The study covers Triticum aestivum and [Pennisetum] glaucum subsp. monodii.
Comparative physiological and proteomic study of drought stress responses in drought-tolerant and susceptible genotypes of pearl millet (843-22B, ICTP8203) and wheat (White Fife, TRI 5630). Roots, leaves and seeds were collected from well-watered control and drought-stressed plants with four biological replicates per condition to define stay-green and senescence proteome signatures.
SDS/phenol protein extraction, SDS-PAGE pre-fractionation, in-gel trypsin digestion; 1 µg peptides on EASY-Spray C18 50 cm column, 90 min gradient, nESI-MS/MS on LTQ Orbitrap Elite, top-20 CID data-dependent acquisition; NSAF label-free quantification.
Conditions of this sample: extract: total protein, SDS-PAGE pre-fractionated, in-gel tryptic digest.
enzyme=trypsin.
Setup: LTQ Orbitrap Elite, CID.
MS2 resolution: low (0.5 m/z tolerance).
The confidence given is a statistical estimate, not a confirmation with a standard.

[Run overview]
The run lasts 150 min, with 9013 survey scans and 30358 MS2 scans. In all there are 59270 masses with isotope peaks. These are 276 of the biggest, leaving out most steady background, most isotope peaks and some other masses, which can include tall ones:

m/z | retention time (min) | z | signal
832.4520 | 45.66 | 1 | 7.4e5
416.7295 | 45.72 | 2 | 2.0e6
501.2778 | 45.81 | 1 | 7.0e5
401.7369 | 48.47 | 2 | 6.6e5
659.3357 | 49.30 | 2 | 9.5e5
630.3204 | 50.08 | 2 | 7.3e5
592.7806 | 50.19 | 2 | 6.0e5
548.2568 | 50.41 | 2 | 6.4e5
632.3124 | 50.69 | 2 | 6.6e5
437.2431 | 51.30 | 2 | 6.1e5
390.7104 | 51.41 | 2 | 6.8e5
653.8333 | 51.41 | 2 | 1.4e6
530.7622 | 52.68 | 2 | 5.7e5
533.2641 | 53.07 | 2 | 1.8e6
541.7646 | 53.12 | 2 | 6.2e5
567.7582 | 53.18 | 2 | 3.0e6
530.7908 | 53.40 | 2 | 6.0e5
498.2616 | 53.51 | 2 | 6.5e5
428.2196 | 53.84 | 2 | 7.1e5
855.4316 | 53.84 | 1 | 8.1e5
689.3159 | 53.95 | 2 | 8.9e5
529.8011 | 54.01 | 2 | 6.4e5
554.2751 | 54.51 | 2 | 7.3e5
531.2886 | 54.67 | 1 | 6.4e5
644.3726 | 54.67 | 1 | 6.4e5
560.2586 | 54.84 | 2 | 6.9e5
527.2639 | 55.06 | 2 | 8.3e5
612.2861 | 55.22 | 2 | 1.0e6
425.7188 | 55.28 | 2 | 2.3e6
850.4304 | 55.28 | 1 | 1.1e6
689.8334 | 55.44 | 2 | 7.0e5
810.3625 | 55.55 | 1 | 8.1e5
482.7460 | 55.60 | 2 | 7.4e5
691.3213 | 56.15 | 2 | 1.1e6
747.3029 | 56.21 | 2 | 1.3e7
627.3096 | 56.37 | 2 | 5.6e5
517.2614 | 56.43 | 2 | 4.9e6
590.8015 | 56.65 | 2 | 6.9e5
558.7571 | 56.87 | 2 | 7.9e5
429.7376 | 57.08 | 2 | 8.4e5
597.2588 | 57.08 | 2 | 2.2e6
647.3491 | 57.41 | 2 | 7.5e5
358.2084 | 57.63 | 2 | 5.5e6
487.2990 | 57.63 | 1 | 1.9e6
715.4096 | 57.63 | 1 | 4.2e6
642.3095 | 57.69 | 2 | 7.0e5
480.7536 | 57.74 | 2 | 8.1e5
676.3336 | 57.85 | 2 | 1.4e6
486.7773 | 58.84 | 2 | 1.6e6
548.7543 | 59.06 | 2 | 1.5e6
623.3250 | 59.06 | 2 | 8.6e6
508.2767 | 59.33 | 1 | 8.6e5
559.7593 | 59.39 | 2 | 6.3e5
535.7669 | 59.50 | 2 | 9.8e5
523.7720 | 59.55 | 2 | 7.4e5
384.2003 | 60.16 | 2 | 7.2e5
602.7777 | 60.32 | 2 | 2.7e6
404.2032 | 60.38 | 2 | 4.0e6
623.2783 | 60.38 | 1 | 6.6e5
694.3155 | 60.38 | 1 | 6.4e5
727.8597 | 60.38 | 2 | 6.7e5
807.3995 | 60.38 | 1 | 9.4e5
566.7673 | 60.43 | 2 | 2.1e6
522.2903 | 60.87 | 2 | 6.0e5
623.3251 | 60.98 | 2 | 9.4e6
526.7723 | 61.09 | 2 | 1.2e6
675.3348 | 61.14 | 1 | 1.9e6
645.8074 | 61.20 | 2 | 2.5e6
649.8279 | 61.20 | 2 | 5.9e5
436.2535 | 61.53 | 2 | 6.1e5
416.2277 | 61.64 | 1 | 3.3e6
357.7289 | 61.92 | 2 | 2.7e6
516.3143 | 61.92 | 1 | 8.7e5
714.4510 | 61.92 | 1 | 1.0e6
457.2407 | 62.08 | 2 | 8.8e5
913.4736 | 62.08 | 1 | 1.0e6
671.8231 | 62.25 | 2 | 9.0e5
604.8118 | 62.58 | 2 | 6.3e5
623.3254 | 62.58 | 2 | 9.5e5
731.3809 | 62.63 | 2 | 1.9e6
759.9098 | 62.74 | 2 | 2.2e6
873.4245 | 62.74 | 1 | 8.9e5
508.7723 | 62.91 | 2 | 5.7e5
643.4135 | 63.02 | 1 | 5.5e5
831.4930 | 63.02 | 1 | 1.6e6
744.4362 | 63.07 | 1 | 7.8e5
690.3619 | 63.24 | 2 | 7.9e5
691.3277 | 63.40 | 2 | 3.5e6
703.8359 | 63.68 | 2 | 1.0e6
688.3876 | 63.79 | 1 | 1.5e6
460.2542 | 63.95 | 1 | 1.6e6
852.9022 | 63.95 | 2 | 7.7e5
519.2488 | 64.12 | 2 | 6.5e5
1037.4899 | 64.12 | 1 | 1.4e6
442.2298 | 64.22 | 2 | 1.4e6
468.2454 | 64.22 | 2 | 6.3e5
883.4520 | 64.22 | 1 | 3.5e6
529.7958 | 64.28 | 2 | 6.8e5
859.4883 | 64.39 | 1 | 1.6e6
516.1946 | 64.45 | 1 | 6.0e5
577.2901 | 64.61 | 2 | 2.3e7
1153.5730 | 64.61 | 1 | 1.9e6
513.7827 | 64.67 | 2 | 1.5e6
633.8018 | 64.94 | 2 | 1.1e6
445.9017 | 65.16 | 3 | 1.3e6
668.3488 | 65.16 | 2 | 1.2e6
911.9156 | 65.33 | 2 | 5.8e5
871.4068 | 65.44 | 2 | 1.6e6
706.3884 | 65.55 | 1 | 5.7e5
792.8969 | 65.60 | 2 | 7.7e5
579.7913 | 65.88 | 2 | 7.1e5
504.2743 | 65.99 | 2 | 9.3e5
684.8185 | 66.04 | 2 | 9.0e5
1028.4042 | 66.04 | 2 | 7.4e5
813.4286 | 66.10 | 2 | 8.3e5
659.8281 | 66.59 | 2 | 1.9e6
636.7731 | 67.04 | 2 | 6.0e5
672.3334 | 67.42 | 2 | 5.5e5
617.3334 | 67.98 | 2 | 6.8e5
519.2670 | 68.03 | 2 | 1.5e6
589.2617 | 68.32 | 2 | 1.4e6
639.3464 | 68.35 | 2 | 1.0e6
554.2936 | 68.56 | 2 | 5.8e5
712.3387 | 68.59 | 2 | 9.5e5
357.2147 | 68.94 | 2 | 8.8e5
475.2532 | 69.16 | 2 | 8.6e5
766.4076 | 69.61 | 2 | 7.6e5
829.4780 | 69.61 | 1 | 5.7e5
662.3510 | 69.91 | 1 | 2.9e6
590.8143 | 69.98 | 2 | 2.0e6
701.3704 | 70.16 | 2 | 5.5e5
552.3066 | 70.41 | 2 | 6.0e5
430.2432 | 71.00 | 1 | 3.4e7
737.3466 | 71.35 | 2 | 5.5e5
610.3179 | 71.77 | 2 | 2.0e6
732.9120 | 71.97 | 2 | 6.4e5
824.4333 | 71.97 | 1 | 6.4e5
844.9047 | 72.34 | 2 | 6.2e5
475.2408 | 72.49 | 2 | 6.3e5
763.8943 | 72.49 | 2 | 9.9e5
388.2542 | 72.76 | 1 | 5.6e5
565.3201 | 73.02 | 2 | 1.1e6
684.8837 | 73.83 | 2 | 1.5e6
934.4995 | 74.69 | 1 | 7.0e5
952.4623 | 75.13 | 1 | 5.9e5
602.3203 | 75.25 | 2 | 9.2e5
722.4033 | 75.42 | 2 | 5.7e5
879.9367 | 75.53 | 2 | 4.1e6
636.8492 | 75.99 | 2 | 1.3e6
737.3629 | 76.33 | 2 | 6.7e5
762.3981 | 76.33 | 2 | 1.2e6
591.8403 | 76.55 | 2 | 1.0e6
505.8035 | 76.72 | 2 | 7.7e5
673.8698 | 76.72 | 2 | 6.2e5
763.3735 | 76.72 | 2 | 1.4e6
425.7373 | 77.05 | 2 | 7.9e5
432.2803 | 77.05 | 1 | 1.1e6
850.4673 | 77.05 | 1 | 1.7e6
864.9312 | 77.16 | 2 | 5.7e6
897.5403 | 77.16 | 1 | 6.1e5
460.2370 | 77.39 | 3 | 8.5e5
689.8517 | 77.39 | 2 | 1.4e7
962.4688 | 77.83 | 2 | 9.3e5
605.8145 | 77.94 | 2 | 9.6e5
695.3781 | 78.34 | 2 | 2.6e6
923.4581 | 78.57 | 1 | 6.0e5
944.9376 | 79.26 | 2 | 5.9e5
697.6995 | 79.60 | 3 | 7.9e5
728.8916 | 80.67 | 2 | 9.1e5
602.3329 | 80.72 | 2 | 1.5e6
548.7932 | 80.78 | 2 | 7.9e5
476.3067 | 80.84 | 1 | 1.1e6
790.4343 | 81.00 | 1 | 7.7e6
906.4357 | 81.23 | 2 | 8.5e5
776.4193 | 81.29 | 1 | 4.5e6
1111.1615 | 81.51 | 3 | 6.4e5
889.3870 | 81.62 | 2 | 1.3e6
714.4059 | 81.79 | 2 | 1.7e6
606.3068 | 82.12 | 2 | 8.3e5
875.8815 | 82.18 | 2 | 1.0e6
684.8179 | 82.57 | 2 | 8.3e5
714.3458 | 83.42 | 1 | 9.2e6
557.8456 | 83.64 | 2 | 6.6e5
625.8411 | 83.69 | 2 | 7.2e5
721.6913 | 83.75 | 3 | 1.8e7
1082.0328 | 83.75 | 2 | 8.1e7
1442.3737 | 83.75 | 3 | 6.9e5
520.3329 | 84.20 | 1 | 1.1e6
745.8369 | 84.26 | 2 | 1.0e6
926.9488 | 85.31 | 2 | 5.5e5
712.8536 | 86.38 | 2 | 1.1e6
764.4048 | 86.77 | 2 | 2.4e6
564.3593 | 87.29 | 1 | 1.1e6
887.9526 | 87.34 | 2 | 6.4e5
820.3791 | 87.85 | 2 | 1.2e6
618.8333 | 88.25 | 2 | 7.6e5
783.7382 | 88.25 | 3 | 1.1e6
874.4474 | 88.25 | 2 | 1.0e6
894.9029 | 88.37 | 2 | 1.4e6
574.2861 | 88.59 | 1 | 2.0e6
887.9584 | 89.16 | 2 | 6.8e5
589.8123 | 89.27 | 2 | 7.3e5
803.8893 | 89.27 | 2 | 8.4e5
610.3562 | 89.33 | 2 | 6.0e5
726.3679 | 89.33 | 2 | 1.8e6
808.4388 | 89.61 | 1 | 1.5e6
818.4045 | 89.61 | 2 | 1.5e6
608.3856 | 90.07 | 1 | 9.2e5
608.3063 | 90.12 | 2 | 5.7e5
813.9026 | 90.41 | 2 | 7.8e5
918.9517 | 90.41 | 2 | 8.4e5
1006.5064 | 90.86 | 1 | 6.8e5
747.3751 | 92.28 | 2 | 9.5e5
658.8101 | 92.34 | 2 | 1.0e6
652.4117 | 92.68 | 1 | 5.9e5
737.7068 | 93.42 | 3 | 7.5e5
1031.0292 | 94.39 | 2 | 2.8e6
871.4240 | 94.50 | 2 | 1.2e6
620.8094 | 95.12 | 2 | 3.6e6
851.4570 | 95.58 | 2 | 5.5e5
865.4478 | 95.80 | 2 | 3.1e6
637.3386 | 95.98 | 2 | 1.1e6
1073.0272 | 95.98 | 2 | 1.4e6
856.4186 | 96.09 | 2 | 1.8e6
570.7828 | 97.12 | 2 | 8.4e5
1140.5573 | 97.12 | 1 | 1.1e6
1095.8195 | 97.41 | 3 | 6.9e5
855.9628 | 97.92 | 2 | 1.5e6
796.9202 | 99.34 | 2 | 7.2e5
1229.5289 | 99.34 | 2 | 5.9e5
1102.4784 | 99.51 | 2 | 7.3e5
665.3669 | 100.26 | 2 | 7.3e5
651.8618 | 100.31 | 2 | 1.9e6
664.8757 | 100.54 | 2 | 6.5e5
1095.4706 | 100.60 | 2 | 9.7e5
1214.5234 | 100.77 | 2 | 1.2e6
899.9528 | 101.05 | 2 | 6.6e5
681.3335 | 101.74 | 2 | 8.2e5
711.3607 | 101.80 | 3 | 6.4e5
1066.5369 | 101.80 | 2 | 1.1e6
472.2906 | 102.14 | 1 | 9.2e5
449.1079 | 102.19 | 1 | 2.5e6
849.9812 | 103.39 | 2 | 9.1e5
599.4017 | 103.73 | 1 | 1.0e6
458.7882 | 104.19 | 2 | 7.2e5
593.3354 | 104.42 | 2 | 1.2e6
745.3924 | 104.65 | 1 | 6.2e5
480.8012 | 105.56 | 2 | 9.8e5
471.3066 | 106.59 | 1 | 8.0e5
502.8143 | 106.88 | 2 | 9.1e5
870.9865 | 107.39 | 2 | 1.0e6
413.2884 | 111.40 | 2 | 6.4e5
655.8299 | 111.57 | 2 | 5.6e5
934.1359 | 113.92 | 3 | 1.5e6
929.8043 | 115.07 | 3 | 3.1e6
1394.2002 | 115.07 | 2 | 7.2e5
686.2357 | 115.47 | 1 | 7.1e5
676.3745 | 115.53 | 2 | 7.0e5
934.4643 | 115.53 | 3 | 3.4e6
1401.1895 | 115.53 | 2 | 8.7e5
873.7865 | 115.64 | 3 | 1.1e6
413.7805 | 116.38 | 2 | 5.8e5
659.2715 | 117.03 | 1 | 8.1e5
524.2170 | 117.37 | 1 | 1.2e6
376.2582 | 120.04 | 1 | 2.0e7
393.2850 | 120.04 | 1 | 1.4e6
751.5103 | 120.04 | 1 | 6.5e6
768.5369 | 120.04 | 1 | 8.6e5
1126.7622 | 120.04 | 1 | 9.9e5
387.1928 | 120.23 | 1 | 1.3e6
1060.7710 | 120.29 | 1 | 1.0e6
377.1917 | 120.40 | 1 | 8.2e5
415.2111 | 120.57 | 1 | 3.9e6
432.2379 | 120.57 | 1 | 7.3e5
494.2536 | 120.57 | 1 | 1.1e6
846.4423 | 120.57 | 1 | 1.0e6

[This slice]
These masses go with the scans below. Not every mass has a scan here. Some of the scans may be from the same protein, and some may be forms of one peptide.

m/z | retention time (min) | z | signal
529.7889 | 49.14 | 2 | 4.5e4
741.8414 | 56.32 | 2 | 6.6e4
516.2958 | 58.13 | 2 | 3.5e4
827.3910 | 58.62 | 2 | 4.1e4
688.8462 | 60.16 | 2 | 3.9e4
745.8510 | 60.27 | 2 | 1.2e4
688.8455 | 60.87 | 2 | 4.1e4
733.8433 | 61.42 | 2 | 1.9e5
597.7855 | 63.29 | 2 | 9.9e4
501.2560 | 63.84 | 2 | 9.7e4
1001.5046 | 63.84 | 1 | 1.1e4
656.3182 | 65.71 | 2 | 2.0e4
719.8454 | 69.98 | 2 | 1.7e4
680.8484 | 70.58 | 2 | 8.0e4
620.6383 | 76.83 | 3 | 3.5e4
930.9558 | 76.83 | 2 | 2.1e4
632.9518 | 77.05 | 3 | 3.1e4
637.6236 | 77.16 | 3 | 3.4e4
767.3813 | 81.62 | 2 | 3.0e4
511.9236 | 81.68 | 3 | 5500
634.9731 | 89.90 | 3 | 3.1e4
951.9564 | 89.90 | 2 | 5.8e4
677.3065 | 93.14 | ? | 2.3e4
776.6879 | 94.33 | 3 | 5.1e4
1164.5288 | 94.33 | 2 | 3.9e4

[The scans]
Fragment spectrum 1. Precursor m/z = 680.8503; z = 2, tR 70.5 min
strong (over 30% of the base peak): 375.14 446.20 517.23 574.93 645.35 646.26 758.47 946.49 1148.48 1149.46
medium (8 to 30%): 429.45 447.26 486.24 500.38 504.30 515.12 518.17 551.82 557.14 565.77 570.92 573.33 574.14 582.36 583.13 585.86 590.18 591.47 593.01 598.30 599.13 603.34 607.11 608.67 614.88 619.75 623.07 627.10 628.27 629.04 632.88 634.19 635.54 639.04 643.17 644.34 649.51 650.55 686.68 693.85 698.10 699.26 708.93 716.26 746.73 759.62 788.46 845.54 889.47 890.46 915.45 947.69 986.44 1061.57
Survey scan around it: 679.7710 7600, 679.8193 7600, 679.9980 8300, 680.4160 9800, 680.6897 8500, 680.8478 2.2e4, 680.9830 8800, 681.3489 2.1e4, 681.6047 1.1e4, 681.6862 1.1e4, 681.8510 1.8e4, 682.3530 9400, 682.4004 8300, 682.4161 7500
Matches: {"IVSDGMLQAAAER": 0.99}
Identified fragments:
375.14	y3
446.20	y4
517.23	y5
518.17	y5 isotope
574.93	y11^2+
603.34	b6
628.27	y6-NH3
645.35	y6
646.26	y6 isotope
716.26	b7
758.47	y7
759.62	y7 isotope
889.47	y8
915.45	b9
946.49	y9
947.69	y9 isotope
986.44	b10
1061.57	y10
1148.48	y11
1149.46	y11 isotope

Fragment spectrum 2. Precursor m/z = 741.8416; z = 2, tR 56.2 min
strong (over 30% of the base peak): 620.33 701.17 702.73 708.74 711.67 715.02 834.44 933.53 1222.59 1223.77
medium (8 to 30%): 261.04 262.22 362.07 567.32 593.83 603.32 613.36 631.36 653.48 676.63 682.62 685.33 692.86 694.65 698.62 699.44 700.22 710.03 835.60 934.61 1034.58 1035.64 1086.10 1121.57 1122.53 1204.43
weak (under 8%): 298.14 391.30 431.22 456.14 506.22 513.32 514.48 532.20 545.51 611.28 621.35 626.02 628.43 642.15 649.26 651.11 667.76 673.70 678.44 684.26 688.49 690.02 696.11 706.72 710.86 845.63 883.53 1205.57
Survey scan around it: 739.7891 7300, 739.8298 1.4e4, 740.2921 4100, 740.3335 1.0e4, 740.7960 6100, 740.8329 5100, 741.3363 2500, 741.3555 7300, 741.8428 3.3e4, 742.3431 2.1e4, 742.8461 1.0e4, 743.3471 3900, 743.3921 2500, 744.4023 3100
Matches: {"IM(ox)TSTVDVNDESR": 0.99}
Identified fragments:
262.22	y2
391.30	y3
431.22	b4-H2O
506.22	y4
532.20	b5-H2O
603.32	y5-NH3
620.33	y5
631.36	b6-H2O
649.26	b6
685.33	y12^2+
834.44	y7
835.60	y7 isotope
933.53	y8
934.61	y8 isotope
1034.58	y9
1035.64	y9 isotope
1121.57	y10
1122.53	y10 isotope
1222.59	y11
1223.77	y11 isotope

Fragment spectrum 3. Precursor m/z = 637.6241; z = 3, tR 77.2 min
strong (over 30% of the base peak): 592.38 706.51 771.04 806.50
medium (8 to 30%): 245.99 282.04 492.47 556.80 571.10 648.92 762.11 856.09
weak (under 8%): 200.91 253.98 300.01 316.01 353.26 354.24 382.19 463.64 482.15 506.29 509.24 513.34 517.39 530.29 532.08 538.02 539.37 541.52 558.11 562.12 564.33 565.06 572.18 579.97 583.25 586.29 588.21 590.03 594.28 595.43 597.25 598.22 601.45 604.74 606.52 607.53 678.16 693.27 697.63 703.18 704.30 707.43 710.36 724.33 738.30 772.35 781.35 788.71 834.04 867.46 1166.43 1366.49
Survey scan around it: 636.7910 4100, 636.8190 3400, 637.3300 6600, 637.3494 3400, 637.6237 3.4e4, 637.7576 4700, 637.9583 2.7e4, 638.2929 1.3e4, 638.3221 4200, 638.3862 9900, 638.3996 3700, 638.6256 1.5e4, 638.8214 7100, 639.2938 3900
Matches: {"EAVAEDLAEGYRDMDAR": 0.99}
Identified fragments:
200.91	b2
245.99	y2
282.04	b3-H2O
300.01	b3
482.15	b5-H2O
492.47	y8^2+
556.80	y9^2+
571.10	y15^3+
592.38	y10^2+
648.92	y11^2+
706.51	y12^2+
762.11	y13-H2O^2+ or y13-NH3^2+
771.04	y13^2+
806.50	y14^2+
856.09	y15^2+

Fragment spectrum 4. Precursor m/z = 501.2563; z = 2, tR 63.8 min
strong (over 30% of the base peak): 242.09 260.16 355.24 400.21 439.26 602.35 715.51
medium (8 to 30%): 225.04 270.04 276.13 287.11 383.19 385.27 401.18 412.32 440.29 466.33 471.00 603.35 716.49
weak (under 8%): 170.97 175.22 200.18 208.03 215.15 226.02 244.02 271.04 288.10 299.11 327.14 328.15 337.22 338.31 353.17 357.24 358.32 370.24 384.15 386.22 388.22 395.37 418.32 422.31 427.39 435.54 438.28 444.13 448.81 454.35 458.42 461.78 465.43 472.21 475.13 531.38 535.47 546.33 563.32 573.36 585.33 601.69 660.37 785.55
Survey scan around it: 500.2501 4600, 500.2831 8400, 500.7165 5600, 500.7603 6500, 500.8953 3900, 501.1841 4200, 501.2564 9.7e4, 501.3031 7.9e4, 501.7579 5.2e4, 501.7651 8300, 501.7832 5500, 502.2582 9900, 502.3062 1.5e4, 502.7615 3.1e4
Matches: {"DK(carb)LYYTR": 0.85}
Identified fragments:
175.22	y1
270.04	b2-NH3
276.13	y2
287.11	b2
383.19	b3-NH3
384.15	b3-NH3 isotope
400.21	b3
401.18	b3 isotope
439.26	y3
440.29	y3 isotope
546.33	b4-NH3
563.32	b4
602.35	y4
603.35	y4 isotope
715.51	y5
716.49	y5 isotope

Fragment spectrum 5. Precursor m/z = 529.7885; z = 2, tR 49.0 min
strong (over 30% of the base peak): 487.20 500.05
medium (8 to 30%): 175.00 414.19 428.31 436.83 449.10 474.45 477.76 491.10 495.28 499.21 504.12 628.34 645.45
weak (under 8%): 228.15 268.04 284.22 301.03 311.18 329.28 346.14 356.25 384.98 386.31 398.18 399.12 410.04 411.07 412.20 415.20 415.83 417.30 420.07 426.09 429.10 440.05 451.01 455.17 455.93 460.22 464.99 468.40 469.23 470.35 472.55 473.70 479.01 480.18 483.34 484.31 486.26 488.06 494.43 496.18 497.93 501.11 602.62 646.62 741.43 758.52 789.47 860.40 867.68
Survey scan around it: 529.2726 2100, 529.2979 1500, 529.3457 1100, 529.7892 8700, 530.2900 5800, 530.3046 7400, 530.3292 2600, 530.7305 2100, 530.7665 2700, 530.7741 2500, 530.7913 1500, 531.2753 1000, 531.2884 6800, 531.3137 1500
Matches: no reliable match

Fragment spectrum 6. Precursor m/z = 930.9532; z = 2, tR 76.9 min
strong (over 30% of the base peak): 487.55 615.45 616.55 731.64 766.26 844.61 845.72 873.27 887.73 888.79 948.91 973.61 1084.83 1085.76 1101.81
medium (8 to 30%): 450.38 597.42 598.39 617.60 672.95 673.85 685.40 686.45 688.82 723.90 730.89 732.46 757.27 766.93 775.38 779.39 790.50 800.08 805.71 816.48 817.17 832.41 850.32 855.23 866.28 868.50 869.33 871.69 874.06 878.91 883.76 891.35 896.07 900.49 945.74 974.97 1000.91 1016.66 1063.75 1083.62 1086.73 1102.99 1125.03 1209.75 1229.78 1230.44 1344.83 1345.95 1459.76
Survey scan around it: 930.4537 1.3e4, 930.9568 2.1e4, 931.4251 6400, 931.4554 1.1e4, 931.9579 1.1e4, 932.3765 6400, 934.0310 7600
Matches: {"DITADDKQELDEALQR isolated at M+1": 0.99}
Identified fragments:
487.55	y4
615.45	y10^2+
616.55	y5
617.60	y5 isotope
731.64	y6
732.46	y6 isotope
766.26	y13^2+
844.61	y7
845.72	y7 isotope
873.27	y15^2+
887.73	b8
973.61	y8
1016.66	b9
1101.81	y9
1102.99	y9 isotope
1229.78	y10
1344.83	y11
1345.95	y11 isotope

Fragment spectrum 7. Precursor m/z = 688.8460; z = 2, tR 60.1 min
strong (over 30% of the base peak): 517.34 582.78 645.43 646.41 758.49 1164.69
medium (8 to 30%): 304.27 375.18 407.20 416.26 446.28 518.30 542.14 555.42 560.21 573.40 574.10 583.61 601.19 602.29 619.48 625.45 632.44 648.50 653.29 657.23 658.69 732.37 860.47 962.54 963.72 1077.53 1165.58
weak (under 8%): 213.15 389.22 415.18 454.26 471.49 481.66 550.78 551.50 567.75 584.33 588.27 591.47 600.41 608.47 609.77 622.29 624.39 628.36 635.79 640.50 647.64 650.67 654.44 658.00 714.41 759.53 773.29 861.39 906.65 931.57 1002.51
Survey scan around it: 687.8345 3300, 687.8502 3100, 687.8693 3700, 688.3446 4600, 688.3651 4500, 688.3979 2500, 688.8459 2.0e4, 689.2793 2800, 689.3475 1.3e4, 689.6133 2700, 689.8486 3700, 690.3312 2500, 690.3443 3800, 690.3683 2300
Compared with scan 1, the neutral mass is about 15.99 Da heavier. The peaks in common include scan 1's y3, y4, y5, y6 and y7. Shifted by that mass: that scan's b6 to 619.48, b7 to 732.37, b9 to 931.57, b10 to 1002.51, y9 to 962.54.
Matches: {"IVSDGM(ox)LQAAAER": 0.99}
Identified fragments:
213.15	b2
304.27	y2
375.18	y3
415.18	b4
446.28	y4
454.26	b5-H2O
517.34	y5
518.30	y5 isotope
582.78	y11^2+
619.48	b6
628.36	y6-NH3
632.44	y12^2+
645.43	y6
646.41	y6 isotope
714.41	b7-H2O
732.37	b7
758.49	y7
759.53	y7 isotope
860.47	b8
861.39	b8 isotope
931.57	b9
962.54	y9
963.72	y9 isotope
1002.51	b10
1077.53	y10
1164.69	y11
1165.58	y11 isotope

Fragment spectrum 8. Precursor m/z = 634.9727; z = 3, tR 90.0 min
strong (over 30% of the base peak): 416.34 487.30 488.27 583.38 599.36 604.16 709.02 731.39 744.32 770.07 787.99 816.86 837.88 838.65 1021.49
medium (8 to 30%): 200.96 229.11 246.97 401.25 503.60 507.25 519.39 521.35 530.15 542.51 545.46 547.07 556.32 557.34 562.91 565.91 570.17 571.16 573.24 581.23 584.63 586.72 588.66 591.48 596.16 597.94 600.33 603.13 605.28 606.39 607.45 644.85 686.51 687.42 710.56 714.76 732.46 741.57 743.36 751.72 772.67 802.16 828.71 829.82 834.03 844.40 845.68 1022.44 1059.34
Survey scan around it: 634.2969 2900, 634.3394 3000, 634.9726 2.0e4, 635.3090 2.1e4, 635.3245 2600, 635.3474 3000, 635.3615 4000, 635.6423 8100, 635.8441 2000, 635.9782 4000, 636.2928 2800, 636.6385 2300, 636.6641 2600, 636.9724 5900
Matches: {"DITADDK(carb)QELDEALQR": 0.35}
Identified fragments:
229.11	b2
401.25	b4
416.34	y3
487.30	y4
521.35	b9-H2O^2+
530.15	b9^2+
586.72	b10^2+
709.02	b12^2+
731.39	y6
732.46	y6 isotope
744.32	b13^2+
751.72	y12^2+
837.88	y14^2+
844.40	y7
1059.34	b9

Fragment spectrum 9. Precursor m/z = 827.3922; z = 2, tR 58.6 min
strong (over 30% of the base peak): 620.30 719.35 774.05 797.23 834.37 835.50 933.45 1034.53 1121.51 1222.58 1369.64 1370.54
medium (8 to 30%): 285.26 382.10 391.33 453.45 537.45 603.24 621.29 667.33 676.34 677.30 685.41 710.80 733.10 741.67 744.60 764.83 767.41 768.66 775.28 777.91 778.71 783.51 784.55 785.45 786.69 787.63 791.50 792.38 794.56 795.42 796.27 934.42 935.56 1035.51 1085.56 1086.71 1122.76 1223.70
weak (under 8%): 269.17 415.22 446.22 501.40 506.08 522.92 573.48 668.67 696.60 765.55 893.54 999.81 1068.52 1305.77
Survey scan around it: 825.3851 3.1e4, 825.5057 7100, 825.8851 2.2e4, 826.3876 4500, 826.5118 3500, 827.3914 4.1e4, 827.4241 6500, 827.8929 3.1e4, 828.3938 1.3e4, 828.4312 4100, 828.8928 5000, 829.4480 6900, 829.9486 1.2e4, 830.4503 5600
Compared with scan 2, the neutral mass is about 171.10 Da heavier. The peaks in common include that scan's y3, y7, y8, y9, y10, y11 and y12^2+.
Matches: {"(carb)-KIM(ox)TSTVDVNDESR": 0.70, "K(carb)IM(ox)TSTVDVNDESR": 0.20}
The doubt is over which residue is modified.
Identified fragments (first sequence):
285.26	b2
391.33	y3
415.22	b3-NH3
603.24	y5-NH3 or b5-NH3
620.30	y5 or b5
676.34	y12-H2O^2+
685.41	y12^2+
719.35	y6
834.37	y7
835.50	y7 isotope
933.45	y8
934.42	y8 isotope
1034.53	y9
1035.51	y9 isotope
1121.51	y10
1222.58	y11
1223.70	y11 isotope
1369.64	y12
1370.54	y12 isotope

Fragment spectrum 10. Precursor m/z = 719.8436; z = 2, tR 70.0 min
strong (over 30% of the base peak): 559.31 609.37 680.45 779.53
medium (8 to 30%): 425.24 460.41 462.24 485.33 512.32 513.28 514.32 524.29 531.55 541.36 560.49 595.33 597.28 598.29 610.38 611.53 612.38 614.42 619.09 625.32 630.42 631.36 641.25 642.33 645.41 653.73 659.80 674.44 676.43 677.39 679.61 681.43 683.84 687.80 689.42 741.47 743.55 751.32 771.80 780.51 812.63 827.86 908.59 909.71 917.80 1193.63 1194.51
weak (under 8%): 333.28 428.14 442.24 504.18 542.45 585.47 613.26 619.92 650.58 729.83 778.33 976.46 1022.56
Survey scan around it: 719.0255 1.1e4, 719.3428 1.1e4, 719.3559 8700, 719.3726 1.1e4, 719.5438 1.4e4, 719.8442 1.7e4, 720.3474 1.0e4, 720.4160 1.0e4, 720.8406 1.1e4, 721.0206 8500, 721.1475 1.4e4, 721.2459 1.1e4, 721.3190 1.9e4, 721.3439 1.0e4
Matches: {"MLGNNEVAFESAR isolated at M+1": 0.99}
Identified fragments:
333.28	y3
462.24	y4
512.32	b5-H2O
513.28	b5-NH3
609.37	y5
610.38	y5 isotope
642.33	b6-NH3
680.45	y6
681.43	y6 isotope
741.47	b7-NH3
779.53	y7
908.59	y8
909.71	y8 isotope
976.46	b9
1022.56	y9
1193.63	y11
1194.51	y11 isotope

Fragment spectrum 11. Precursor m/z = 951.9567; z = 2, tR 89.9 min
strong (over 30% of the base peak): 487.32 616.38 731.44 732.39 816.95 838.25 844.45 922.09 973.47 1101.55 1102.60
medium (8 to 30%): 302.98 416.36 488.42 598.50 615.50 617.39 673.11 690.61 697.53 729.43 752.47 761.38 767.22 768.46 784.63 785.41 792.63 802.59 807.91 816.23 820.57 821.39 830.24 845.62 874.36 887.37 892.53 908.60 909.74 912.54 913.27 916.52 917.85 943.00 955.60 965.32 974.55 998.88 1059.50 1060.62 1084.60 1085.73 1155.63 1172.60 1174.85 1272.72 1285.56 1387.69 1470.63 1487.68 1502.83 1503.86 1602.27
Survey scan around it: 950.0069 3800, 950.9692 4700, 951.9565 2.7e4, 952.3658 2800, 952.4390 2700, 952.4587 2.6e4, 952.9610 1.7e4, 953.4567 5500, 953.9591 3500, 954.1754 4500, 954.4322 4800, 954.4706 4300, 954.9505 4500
Matches: {"DITADDK(carb)QELDEALQR": 0.90}
Identified fragments:
416.36	y3
487.32	y4
488.42	y4 isotope
616.38	y5
617.39	y5 isotope
731.44	y6
732.39	y6 isotope
785.41	b7-NH3
838.25	y14^2+
844.45	y7
845.62	y7 isotope
943.00	prec-H2O^2+
973.47	y8
974.55	y8 isotope
1059.50	b9
1101.55	y9
1102.60	y9 isotope
1172.60	b10
1272.72	y10
1387.69	y11
1470.63	b13-NH3
1487.68	b13
1502.83	y12
1503.86	y12 isotope

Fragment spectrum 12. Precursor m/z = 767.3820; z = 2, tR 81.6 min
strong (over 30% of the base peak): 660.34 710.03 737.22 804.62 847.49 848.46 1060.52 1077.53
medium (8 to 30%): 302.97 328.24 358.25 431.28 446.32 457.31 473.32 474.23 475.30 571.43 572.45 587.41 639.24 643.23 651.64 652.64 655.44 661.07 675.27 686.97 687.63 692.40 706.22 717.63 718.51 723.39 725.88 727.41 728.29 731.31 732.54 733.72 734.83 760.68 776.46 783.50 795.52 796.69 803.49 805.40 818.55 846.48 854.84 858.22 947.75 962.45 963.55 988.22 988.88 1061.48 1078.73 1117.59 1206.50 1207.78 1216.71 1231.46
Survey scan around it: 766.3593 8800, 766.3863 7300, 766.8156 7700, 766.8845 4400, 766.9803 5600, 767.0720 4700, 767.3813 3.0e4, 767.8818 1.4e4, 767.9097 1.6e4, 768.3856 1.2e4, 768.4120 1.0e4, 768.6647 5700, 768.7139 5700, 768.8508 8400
Matches: {"DVLEDDPYLK(carb)QR": 0.90}
Identified fragments:
328.24	b3
457.31	b4
474.23	y3
475.30	y3 isotope
572.45	b5
587.41	y4
660.34	y10^2+
710.03	y11^2+
847.49	y6
848.46	y6 isotope
962.45	y7
963.55	y7 isotope
1060.52	b9
1061.48	b9 isotope
1077.53	y8
1206.50	y9
1231.46	b10

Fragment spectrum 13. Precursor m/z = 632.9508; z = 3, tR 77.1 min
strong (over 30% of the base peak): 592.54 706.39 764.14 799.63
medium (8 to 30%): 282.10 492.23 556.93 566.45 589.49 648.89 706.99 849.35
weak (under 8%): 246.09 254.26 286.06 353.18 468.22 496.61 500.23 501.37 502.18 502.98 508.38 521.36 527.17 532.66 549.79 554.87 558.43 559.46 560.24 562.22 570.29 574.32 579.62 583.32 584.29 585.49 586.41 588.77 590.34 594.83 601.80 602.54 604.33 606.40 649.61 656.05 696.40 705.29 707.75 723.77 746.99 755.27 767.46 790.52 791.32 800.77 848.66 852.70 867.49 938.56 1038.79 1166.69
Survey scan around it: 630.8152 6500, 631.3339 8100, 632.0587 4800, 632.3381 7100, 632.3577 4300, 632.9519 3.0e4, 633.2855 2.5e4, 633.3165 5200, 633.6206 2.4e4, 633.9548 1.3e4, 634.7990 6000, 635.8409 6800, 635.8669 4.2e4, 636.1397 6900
Matches: {"EAVADDLAEGYRDMDAR": 0.99}
Identified fragments:
246.09	y2
282.10	b3-H2O
353.18	b4-H2O
468.22	b5-H2O
492.23	y4
556.93	y9^2+
566.45	y15^3+
592.54	y10^2+
648.89	y11^2+
696.40	b7-H2O
706.39	y12^2+
764.14	y13^2+
799.63	y14^2+
849.35	y15^2+

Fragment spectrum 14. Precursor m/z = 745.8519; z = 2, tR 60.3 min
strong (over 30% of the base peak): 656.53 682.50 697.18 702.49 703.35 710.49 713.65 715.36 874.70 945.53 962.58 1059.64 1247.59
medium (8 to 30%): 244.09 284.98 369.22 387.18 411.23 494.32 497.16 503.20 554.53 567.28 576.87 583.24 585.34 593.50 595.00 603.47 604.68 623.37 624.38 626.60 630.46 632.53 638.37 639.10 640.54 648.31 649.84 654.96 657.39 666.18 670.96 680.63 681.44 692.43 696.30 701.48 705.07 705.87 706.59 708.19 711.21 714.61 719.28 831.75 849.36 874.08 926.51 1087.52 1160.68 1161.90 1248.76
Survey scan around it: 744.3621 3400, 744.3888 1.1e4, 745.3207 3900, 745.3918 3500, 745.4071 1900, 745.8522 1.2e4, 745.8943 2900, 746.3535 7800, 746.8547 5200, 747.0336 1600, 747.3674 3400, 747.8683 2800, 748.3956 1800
Matches: {"DQSTNAELEVQEK": 0.90}
Identified fragments:
244.09	b2
387.18	y3-NH3
503.20	y4
632.53	y5
874.70	y7
945.53	y8
1059.64	y9
1087.52	b10
1160.68	y10
1247.59	y11
1248.76	y11 isotope

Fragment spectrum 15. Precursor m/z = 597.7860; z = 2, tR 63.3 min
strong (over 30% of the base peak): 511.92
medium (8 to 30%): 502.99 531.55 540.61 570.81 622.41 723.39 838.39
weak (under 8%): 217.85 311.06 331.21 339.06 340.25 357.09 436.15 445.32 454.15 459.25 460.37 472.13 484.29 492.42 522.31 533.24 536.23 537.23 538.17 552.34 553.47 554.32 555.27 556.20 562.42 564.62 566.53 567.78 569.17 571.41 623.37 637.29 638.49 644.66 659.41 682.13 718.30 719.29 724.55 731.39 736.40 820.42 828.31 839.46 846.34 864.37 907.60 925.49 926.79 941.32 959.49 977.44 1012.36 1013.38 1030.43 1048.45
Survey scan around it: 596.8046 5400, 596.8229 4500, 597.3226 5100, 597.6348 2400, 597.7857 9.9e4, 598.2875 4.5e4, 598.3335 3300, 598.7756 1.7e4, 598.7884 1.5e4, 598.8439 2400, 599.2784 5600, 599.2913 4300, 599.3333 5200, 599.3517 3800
Matches: {"DGPSDTYQLAK": 0.99}
Identified fragments:
331.21	y3
339.06	b4-H2O
357.09	b4
454.15	b5-H2O
459.25	y4
460.37	y4 isotope
472.13	b5
502.99	y9-H2O^2+
511.92	y9^2+
531.55	y10-H2O^2+
540.61	y10^2+
555.27	b6-H2O
556.20	b6-H2O isotope
622.41	y5
623.37	y5 isotope
718.30	b7-H2O
723.39	y6
724.55	y6 isotope
736.40	b7
820.42	y7-H2O
838.39	y7
839.46	y7 isotope
846.34	b8-H2O
864.37	b8
925.49	y8
959.49	b9-H2O
977.44	b9
1030.43	b10-H2O
1048.45	b10

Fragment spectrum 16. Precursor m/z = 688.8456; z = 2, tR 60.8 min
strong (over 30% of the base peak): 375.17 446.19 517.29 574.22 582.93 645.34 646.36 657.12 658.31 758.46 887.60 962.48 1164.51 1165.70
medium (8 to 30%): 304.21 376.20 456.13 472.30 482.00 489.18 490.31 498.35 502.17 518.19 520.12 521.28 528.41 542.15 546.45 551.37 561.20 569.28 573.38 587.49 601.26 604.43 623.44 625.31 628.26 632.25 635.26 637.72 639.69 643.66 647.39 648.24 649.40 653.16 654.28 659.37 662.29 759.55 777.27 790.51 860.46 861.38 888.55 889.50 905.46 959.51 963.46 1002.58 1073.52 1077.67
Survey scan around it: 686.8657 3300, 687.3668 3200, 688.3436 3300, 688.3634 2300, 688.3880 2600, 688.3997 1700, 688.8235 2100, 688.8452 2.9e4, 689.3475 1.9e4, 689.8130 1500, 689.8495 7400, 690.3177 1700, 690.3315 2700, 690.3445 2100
Same precursor as scan 7. Recurring here: that scan's y3, y4, y5, y6, y7, y9, y11 and y11^2+.
Matches: {"IVSDGM(ox)LQAAAER": 0.99}
Identified fragments:
304.21	y2
375.17	y3
376.20	y3 isotope
446.19	y4
472.30	b5
517.29	y5
518.19	y5 isotope
582.93	y11^2+
601.26	b6-H2O
645.34	y6
646.36	y6 isotope
758.46	y7
759.55	y7 isotope
860.46	b8
861.38	b8 isotope
905.46	y8
962.48	y9
963.46	y9 isotope
1002.58	b10
1073.52	b11
1164.51	y11
1165.70	y11 isotope

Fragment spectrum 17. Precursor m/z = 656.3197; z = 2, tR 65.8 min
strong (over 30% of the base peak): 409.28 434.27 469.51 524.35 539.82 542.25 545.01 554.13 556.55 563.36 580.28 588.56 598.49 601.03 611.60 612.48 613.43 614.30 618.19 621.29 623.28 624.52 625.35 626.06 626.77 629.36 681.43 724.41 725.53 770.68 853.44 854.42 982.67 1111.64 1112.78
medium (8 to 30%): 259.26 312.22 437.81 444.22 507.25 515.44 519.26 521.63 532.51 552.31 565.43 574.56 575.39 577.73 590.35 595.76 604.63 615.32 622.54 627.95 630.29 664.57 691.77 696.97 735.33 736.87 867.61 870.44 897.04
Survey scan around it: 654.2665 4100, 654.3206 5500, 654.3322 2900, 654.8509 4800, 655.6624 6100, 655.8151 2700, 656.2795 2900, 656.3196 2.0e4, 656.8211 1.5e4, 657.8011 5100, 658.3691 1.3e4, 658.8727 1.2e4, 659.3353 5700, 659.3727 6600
Matches: {"LSEEETVDYVK": 0.99}
Identified fragments:
312.22	b3-H2O or y5^2+
409.28	y3
507.25	y4-NH3
524.35	y4
556.55	y9^2+
623.28	y5
724.41	y6
725.53	y6 isotope
853.44	y7
854.42	y7 isotope
982.67	y8
1111.64	y9
1112.78	y9 isotope

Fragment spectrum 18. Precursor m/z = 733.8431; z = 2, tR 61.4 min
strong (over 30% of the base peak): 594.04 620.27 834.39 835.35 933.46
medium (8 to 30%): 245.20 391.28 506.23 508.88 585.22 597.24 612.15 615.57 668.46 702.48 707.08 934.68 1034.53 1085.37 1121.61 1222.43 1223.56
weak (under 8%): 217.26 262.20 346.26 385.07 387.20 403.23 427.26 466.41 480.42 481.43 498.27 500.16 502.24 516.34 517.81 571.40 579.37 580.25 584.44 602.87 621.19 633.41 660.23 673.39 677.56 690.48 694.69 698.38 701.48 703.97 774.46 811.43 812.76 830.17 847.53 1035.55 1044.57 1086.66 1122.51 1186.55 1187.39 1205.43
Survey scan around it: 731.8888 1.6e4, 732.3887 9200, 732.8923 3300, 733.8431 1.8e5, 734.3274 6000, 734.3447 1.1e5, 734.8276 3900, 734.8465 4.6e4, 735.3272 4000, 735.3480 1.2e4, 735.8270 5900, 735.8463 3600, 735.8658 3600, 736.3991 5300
Against scan 2, the neutral mass is about 16.00 Da lighter. The peaks in common include that scan's y3, y4, y5, y7, y8, y9, y10 and y11. Shifted by that mass: that scan's b6 to 633.41.
Matches: {"IMTSTVDVNDESR": 0.99}
Identified fragments:
217.26	a2
245.20	b2
262.20	y2
346.26	b3
391.28	y3
506.23	y4
508.88	y9-H2O^2+
516.34	b5-H2O
517.81	y9^2+
612.15	y11^2+
620.27	y5
621.19	y5 isotope
633.41	b6
668.46	y12-H2O^2+
834.39	y7
835.35	y7 isotope
847.53	b8
933.46	y8
1034.53	y9
1035.55	y9 isotope
1121.61	y10
1122.51	y10 isotope
1222.43	y11
1223.56	y11 isotope

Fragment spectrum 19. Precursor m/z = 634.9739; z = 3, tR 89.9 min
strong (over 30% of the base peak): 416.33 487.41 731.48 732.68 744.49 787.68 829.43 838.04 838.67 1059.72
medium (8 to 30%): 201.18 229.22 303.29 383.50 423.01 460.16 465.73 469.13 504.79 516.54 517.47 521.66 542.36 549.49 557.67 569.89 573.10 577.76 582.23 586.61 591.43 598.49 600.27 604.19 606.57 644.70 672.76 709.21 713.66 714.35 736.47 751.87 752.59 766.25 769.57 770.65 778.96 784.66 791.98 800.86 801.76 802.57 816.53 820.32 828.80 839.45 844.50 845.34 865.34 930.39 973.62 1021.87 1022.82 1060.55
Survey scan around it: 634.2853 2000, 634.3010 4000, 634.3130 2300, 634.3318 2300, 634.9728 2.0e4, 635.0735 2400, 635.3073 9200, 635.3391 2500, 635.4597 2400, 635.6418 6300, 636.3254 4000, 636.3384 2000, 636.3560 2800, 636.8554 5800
The same neutral mass as scan 11, at another charge and at about the same time. Recurring here: that scan's y3, y4, y6, y7, y8 and y14^2+.
Matches: {"DITADDK(carb)QELDEALQR": 0.70}
Identified fragments:
201.18	a2
229.22	b2
303.29	y2
416.33	y3
423.01	y7^2+
465.73	b8^2+
487.41	y4
644.70	b11^2+
709.21	b12^2+
731.48	y6
744.49	b13^2+
751.87	y12^2+
787.68	y13^2+
791.98	b14-H2O^2+
802.57	b7
838.04	y14^2+
844.50	y7
845.34	y7 isotope
865.34	b15^2+
973.62	y8

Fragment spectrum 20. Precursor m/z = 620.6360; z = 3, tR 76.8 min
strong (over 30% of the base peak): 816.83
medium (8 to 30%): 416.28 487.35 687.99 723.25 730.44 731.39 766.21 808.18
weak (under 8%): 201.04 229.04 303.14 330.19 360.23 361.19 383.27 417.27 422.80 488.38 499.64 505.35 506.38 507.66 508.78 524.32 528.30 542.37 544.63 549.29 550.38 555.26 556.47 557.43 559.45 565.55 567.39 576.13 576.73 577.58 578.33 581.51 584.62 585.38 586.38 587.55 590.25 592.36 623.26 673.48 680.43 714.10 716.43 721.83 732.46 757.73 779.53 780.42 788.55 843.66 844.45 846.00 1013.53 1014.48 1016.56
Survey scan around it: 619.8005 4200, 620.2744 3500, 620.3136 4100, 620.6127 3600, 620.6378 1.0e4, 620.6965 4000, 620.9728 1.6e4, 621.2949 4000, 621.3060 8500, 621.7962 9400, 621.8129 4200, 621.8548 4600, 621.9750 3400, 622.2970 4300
Relative to scan 11, this peptide measures about 43.01 Da lighter. The peaks in common include that scan's y3, y4, y6 and y7. Shifted by that mass, divided by the ion's charge: scan 11's b9 to 1016.56, y14^2+ to 816.83.
Matches: {"DITADDKQELDEALQR": 0.99}
Identified fragments:
229.04	b2
303.14	y2
330.19	b3
416.28	y3
417.27	y3 isotope
487.35	y4
488.38	y4 isotope
508.78	b9^2+
723.25	b13^2+
730.44	y12^2+
731.39	y6
732.46	y6 isotope
766.21	y13^2+
808.18	y14-NH3^2+
816.83	y14^2+
844.45	y7
1016.56	b9

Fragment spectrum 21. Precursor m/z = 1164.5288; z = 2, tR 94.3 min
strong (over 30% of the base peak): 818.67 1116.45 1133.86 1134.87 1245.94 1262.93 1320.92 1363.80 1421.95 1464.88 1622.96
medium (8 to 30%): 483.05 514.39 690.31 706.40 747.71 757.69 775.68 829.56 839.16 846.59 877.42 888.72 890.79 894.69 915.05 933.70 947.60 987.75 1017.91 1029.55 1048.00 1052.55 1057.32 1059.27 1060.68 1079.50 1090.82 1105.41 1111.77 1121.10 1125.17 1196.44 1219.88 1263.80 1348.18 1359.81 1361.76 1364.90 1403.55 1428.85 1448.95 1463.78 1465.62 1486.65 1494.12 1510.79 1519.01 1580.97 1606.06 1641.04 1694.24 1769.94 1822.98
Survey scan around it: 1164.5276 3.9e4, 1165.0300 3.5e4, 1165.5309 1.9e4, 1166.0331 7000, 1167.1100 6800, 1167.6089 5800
Matches: {"GDFADEASATTESDIEETLK(carb)R": 0.35}
Identified fragments:
706.40	b7
818.67	y6
947.60	b10-H2O
1133.86	y9
1134.87	y9 isotope
1262.93	y10
1263.80	y10 isotope
1363.80	y11
1364.90	y11 isotope
1464.88	y12
1510.79	b15
1622.96	y14
1822.98	y16

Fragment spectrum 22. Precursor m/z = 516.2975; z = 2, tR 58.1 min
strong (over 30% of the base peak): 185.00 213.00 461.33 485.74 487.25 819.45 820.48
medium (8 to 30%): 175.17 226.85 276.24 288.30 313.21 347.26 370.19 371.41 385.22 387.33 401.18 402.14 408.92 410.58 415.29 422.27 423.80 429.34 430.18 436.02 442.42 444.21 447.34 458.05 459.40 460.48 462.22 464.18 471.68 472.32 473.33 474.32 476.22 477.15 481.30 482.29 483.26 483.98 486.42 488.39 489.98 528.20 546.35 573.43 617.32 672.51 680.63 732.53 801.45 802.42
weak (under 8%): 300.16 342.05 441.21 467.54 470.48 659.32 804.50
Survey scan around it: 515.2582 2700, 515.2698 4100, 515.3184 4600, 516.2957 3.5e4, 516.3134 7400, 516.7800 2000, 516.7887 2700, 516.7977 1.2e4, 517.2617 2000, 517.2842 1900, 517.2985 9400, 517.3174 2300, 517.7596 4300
Matches: {"LVSDLGK(carb)TR": 0.85}
Identified fragments:
175.17	y1
185.00	a2
213.00	b2
276.24	y2
300.16	b3
415.29	b4
447.34	y3
528.20	b5
617.32	y5
732.53	y6
819.45	y7
820.48	y7 isotope

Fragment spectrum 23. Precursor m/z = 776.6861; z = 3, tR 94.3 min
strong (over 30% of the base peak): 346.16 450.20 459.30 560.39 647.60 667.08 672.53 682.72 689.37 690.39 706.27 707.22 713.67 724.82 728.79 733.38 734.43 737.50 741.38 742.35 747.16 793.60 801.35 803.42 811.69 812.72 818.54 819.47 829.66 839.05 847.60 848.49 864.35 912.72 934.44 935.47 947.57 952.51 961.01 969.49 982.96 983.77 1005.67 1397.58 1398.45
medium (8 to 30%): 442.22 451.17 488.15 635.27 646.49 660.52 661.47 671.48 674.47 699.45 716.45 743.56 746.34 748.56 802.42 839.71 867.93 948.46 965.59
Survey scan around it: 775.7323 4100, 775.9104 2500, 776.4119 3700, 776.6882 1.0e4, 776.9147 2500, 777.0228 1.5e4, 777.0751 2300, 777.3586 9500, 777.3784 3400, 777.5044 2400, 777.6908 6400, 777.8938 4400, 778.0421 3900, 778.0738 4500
Matches: {"GDFADEASATTESDIEETLK(carb)R": 0.90}
Identified fragments:
346.16	y2
442.22	y3-NH3
459.30	y3
488.15	b5-H2O
560.39	y4
635.27	b6
671.48	y5-H2O
682.72	y11^2+
689.37	y5
690.39	y5 isotope
699.45	b14^2+
706.27	b7
707.22	b7 isotope
818.54	y6
819.47	y6 isotope
847.60	y15^2+
864.35	b9
969.49	y17^2+
982.96	b19-H2O^2+
1397.58	b14
1398.45	b14 isotope

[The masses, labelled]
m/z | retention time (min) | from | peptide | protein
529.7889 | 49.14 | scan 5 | unlabelled | -
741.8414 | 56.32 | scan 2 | IM(ox)TSTVDVNDESR | DNA/RNA-binding protein Alba-like domain-containing protein (A0A9R1EDP7)
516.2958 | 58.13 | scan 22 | LVSDLGK(carb)TR | phosphoenolpyruvate carboxylase (A0A9R1NDA0)
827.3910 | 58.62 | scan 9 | (carb)-KIM(ox)TSTVDVNDESR (site uncertain) | DNA/RNA-binding protein Alba-like domain-containing protein (A0A9R1EDP7)
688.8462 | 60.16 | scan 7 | IVSDGM(ox)LQAAAER | Malic enzyme (A0A3B6DET4)
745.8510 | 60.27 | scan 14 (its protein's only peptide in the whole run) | DQSTNAELEVQEK | eRF1/Pelota-like N-terminal domain-containing protein (A0A9R1K7Y7) (rests on one peptide)
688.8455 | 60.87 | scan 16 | IVSDGM(ox)LQAAAER | Malic enzyme (A0A3B6DET4)
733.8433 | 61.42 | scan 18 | IMTSTVDVNDESR | DNA/RNA-binding protein Alba-like domain-containing protein (A0A9R1EDP7)
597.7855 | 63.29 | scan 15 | DGPSDTYQLAK | Malic enzyme (A0A3B6DET4)
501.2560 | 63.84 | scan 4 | DK(carb)LYYTR | phosphoenolpyruvate carboxylase (A0A9R1NDA0)
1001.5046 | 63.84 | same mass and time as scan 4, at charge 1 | DK(carb)LYYTR | phosphoenolpyruvate carboxylase (A0A9R1NDA0)
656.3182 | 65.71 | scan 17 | LSEEETVDYVK | Malic enzyme (A0A3B6DET4)
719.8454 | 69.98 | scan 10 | MLGNNEVAFESAR isolated at M+1 | Malic enzyme (A0A3B6DET4)
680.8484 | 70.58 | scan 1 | IVSDGMLQAAAER | Malic enzyme (A0A3B6DET4)
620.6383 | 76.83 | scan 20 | DITADDKQELDEALQR | phosphoenolpyruvate carboxylase (A0A9R1NDA0)
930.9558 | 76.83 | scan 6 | DITADDKQELDEALQR isolated at M+1 | phosphoenolpyruvate carboxylase (A0A9R1NDA0)
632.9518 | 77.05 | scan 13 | EAVADDLAEGYRDMDAR | a variant or close relative of Malic enzyme (A0A3B6DET4)
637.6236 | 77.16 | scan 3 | EAVAEDLAEGYRDMDAR | Malic enzyme (A0A3B6DET4)
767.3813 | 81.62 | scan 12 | DVLEDDPYLK(carb)QR | phosphoenolpyruvate carboxylase (A0A9R1NDA0)
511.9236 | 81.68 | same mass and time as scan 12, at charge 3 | DVLEDDPYLK(carb)QR | phosphoenolpyruvate carboxylase (A0A9R1NDA0)
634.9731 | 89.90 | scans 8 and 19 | DITADDK(carb)QELDEALQR (uncertain) | phosphoenolpyruvate carboxylase (A0A9R1NDA0), if the peptide is right
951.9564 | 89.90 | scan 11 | DITADDK(carb)QELDEALQR | phosphoenolpyruvate carboxylase (A0A9R1NDA0)
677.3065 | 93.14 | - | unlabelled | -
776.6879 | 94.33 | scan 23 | GDFADEASATTESDIEETLK(carb)R | phosphoenolpyruvate carboxylase (A0A9R1NDA0)
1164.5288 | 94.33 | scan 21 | GDFADEASATTESDIEETLK(carb)R (only a guess) | phosphoenolpyruvate carboxylase (A0A9R1NDA0), if the peptide is right

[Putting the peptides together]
- Scans 1, 3, 7, 10, 13, 15, 16 and 17: 6 peptides of Malic enzyme (A0A3B6DET4, Triticum aestivum) or of its close relatives.
- Scans 2, 9 and 18: 2 peptides of DNA/RNA-binding protein Alba-like domain-containing protein (CFC21_023333, A0A9R1EDP7, Triticum aestivum). These scans cover residues 77-90 of its 132 residues.
- Scans 4, 6, 11, 12, 20, 22 and 23: 5 peptides of phosphoenolpyruvate carboxylase (CFC21_109801, A0A9R1NDA0, Triticum aestivum). These scans cover residues 127-156, 202-217, 377-383 and 876-887 of its 967 residues. Scans 8, 19 and 21 may belong here too.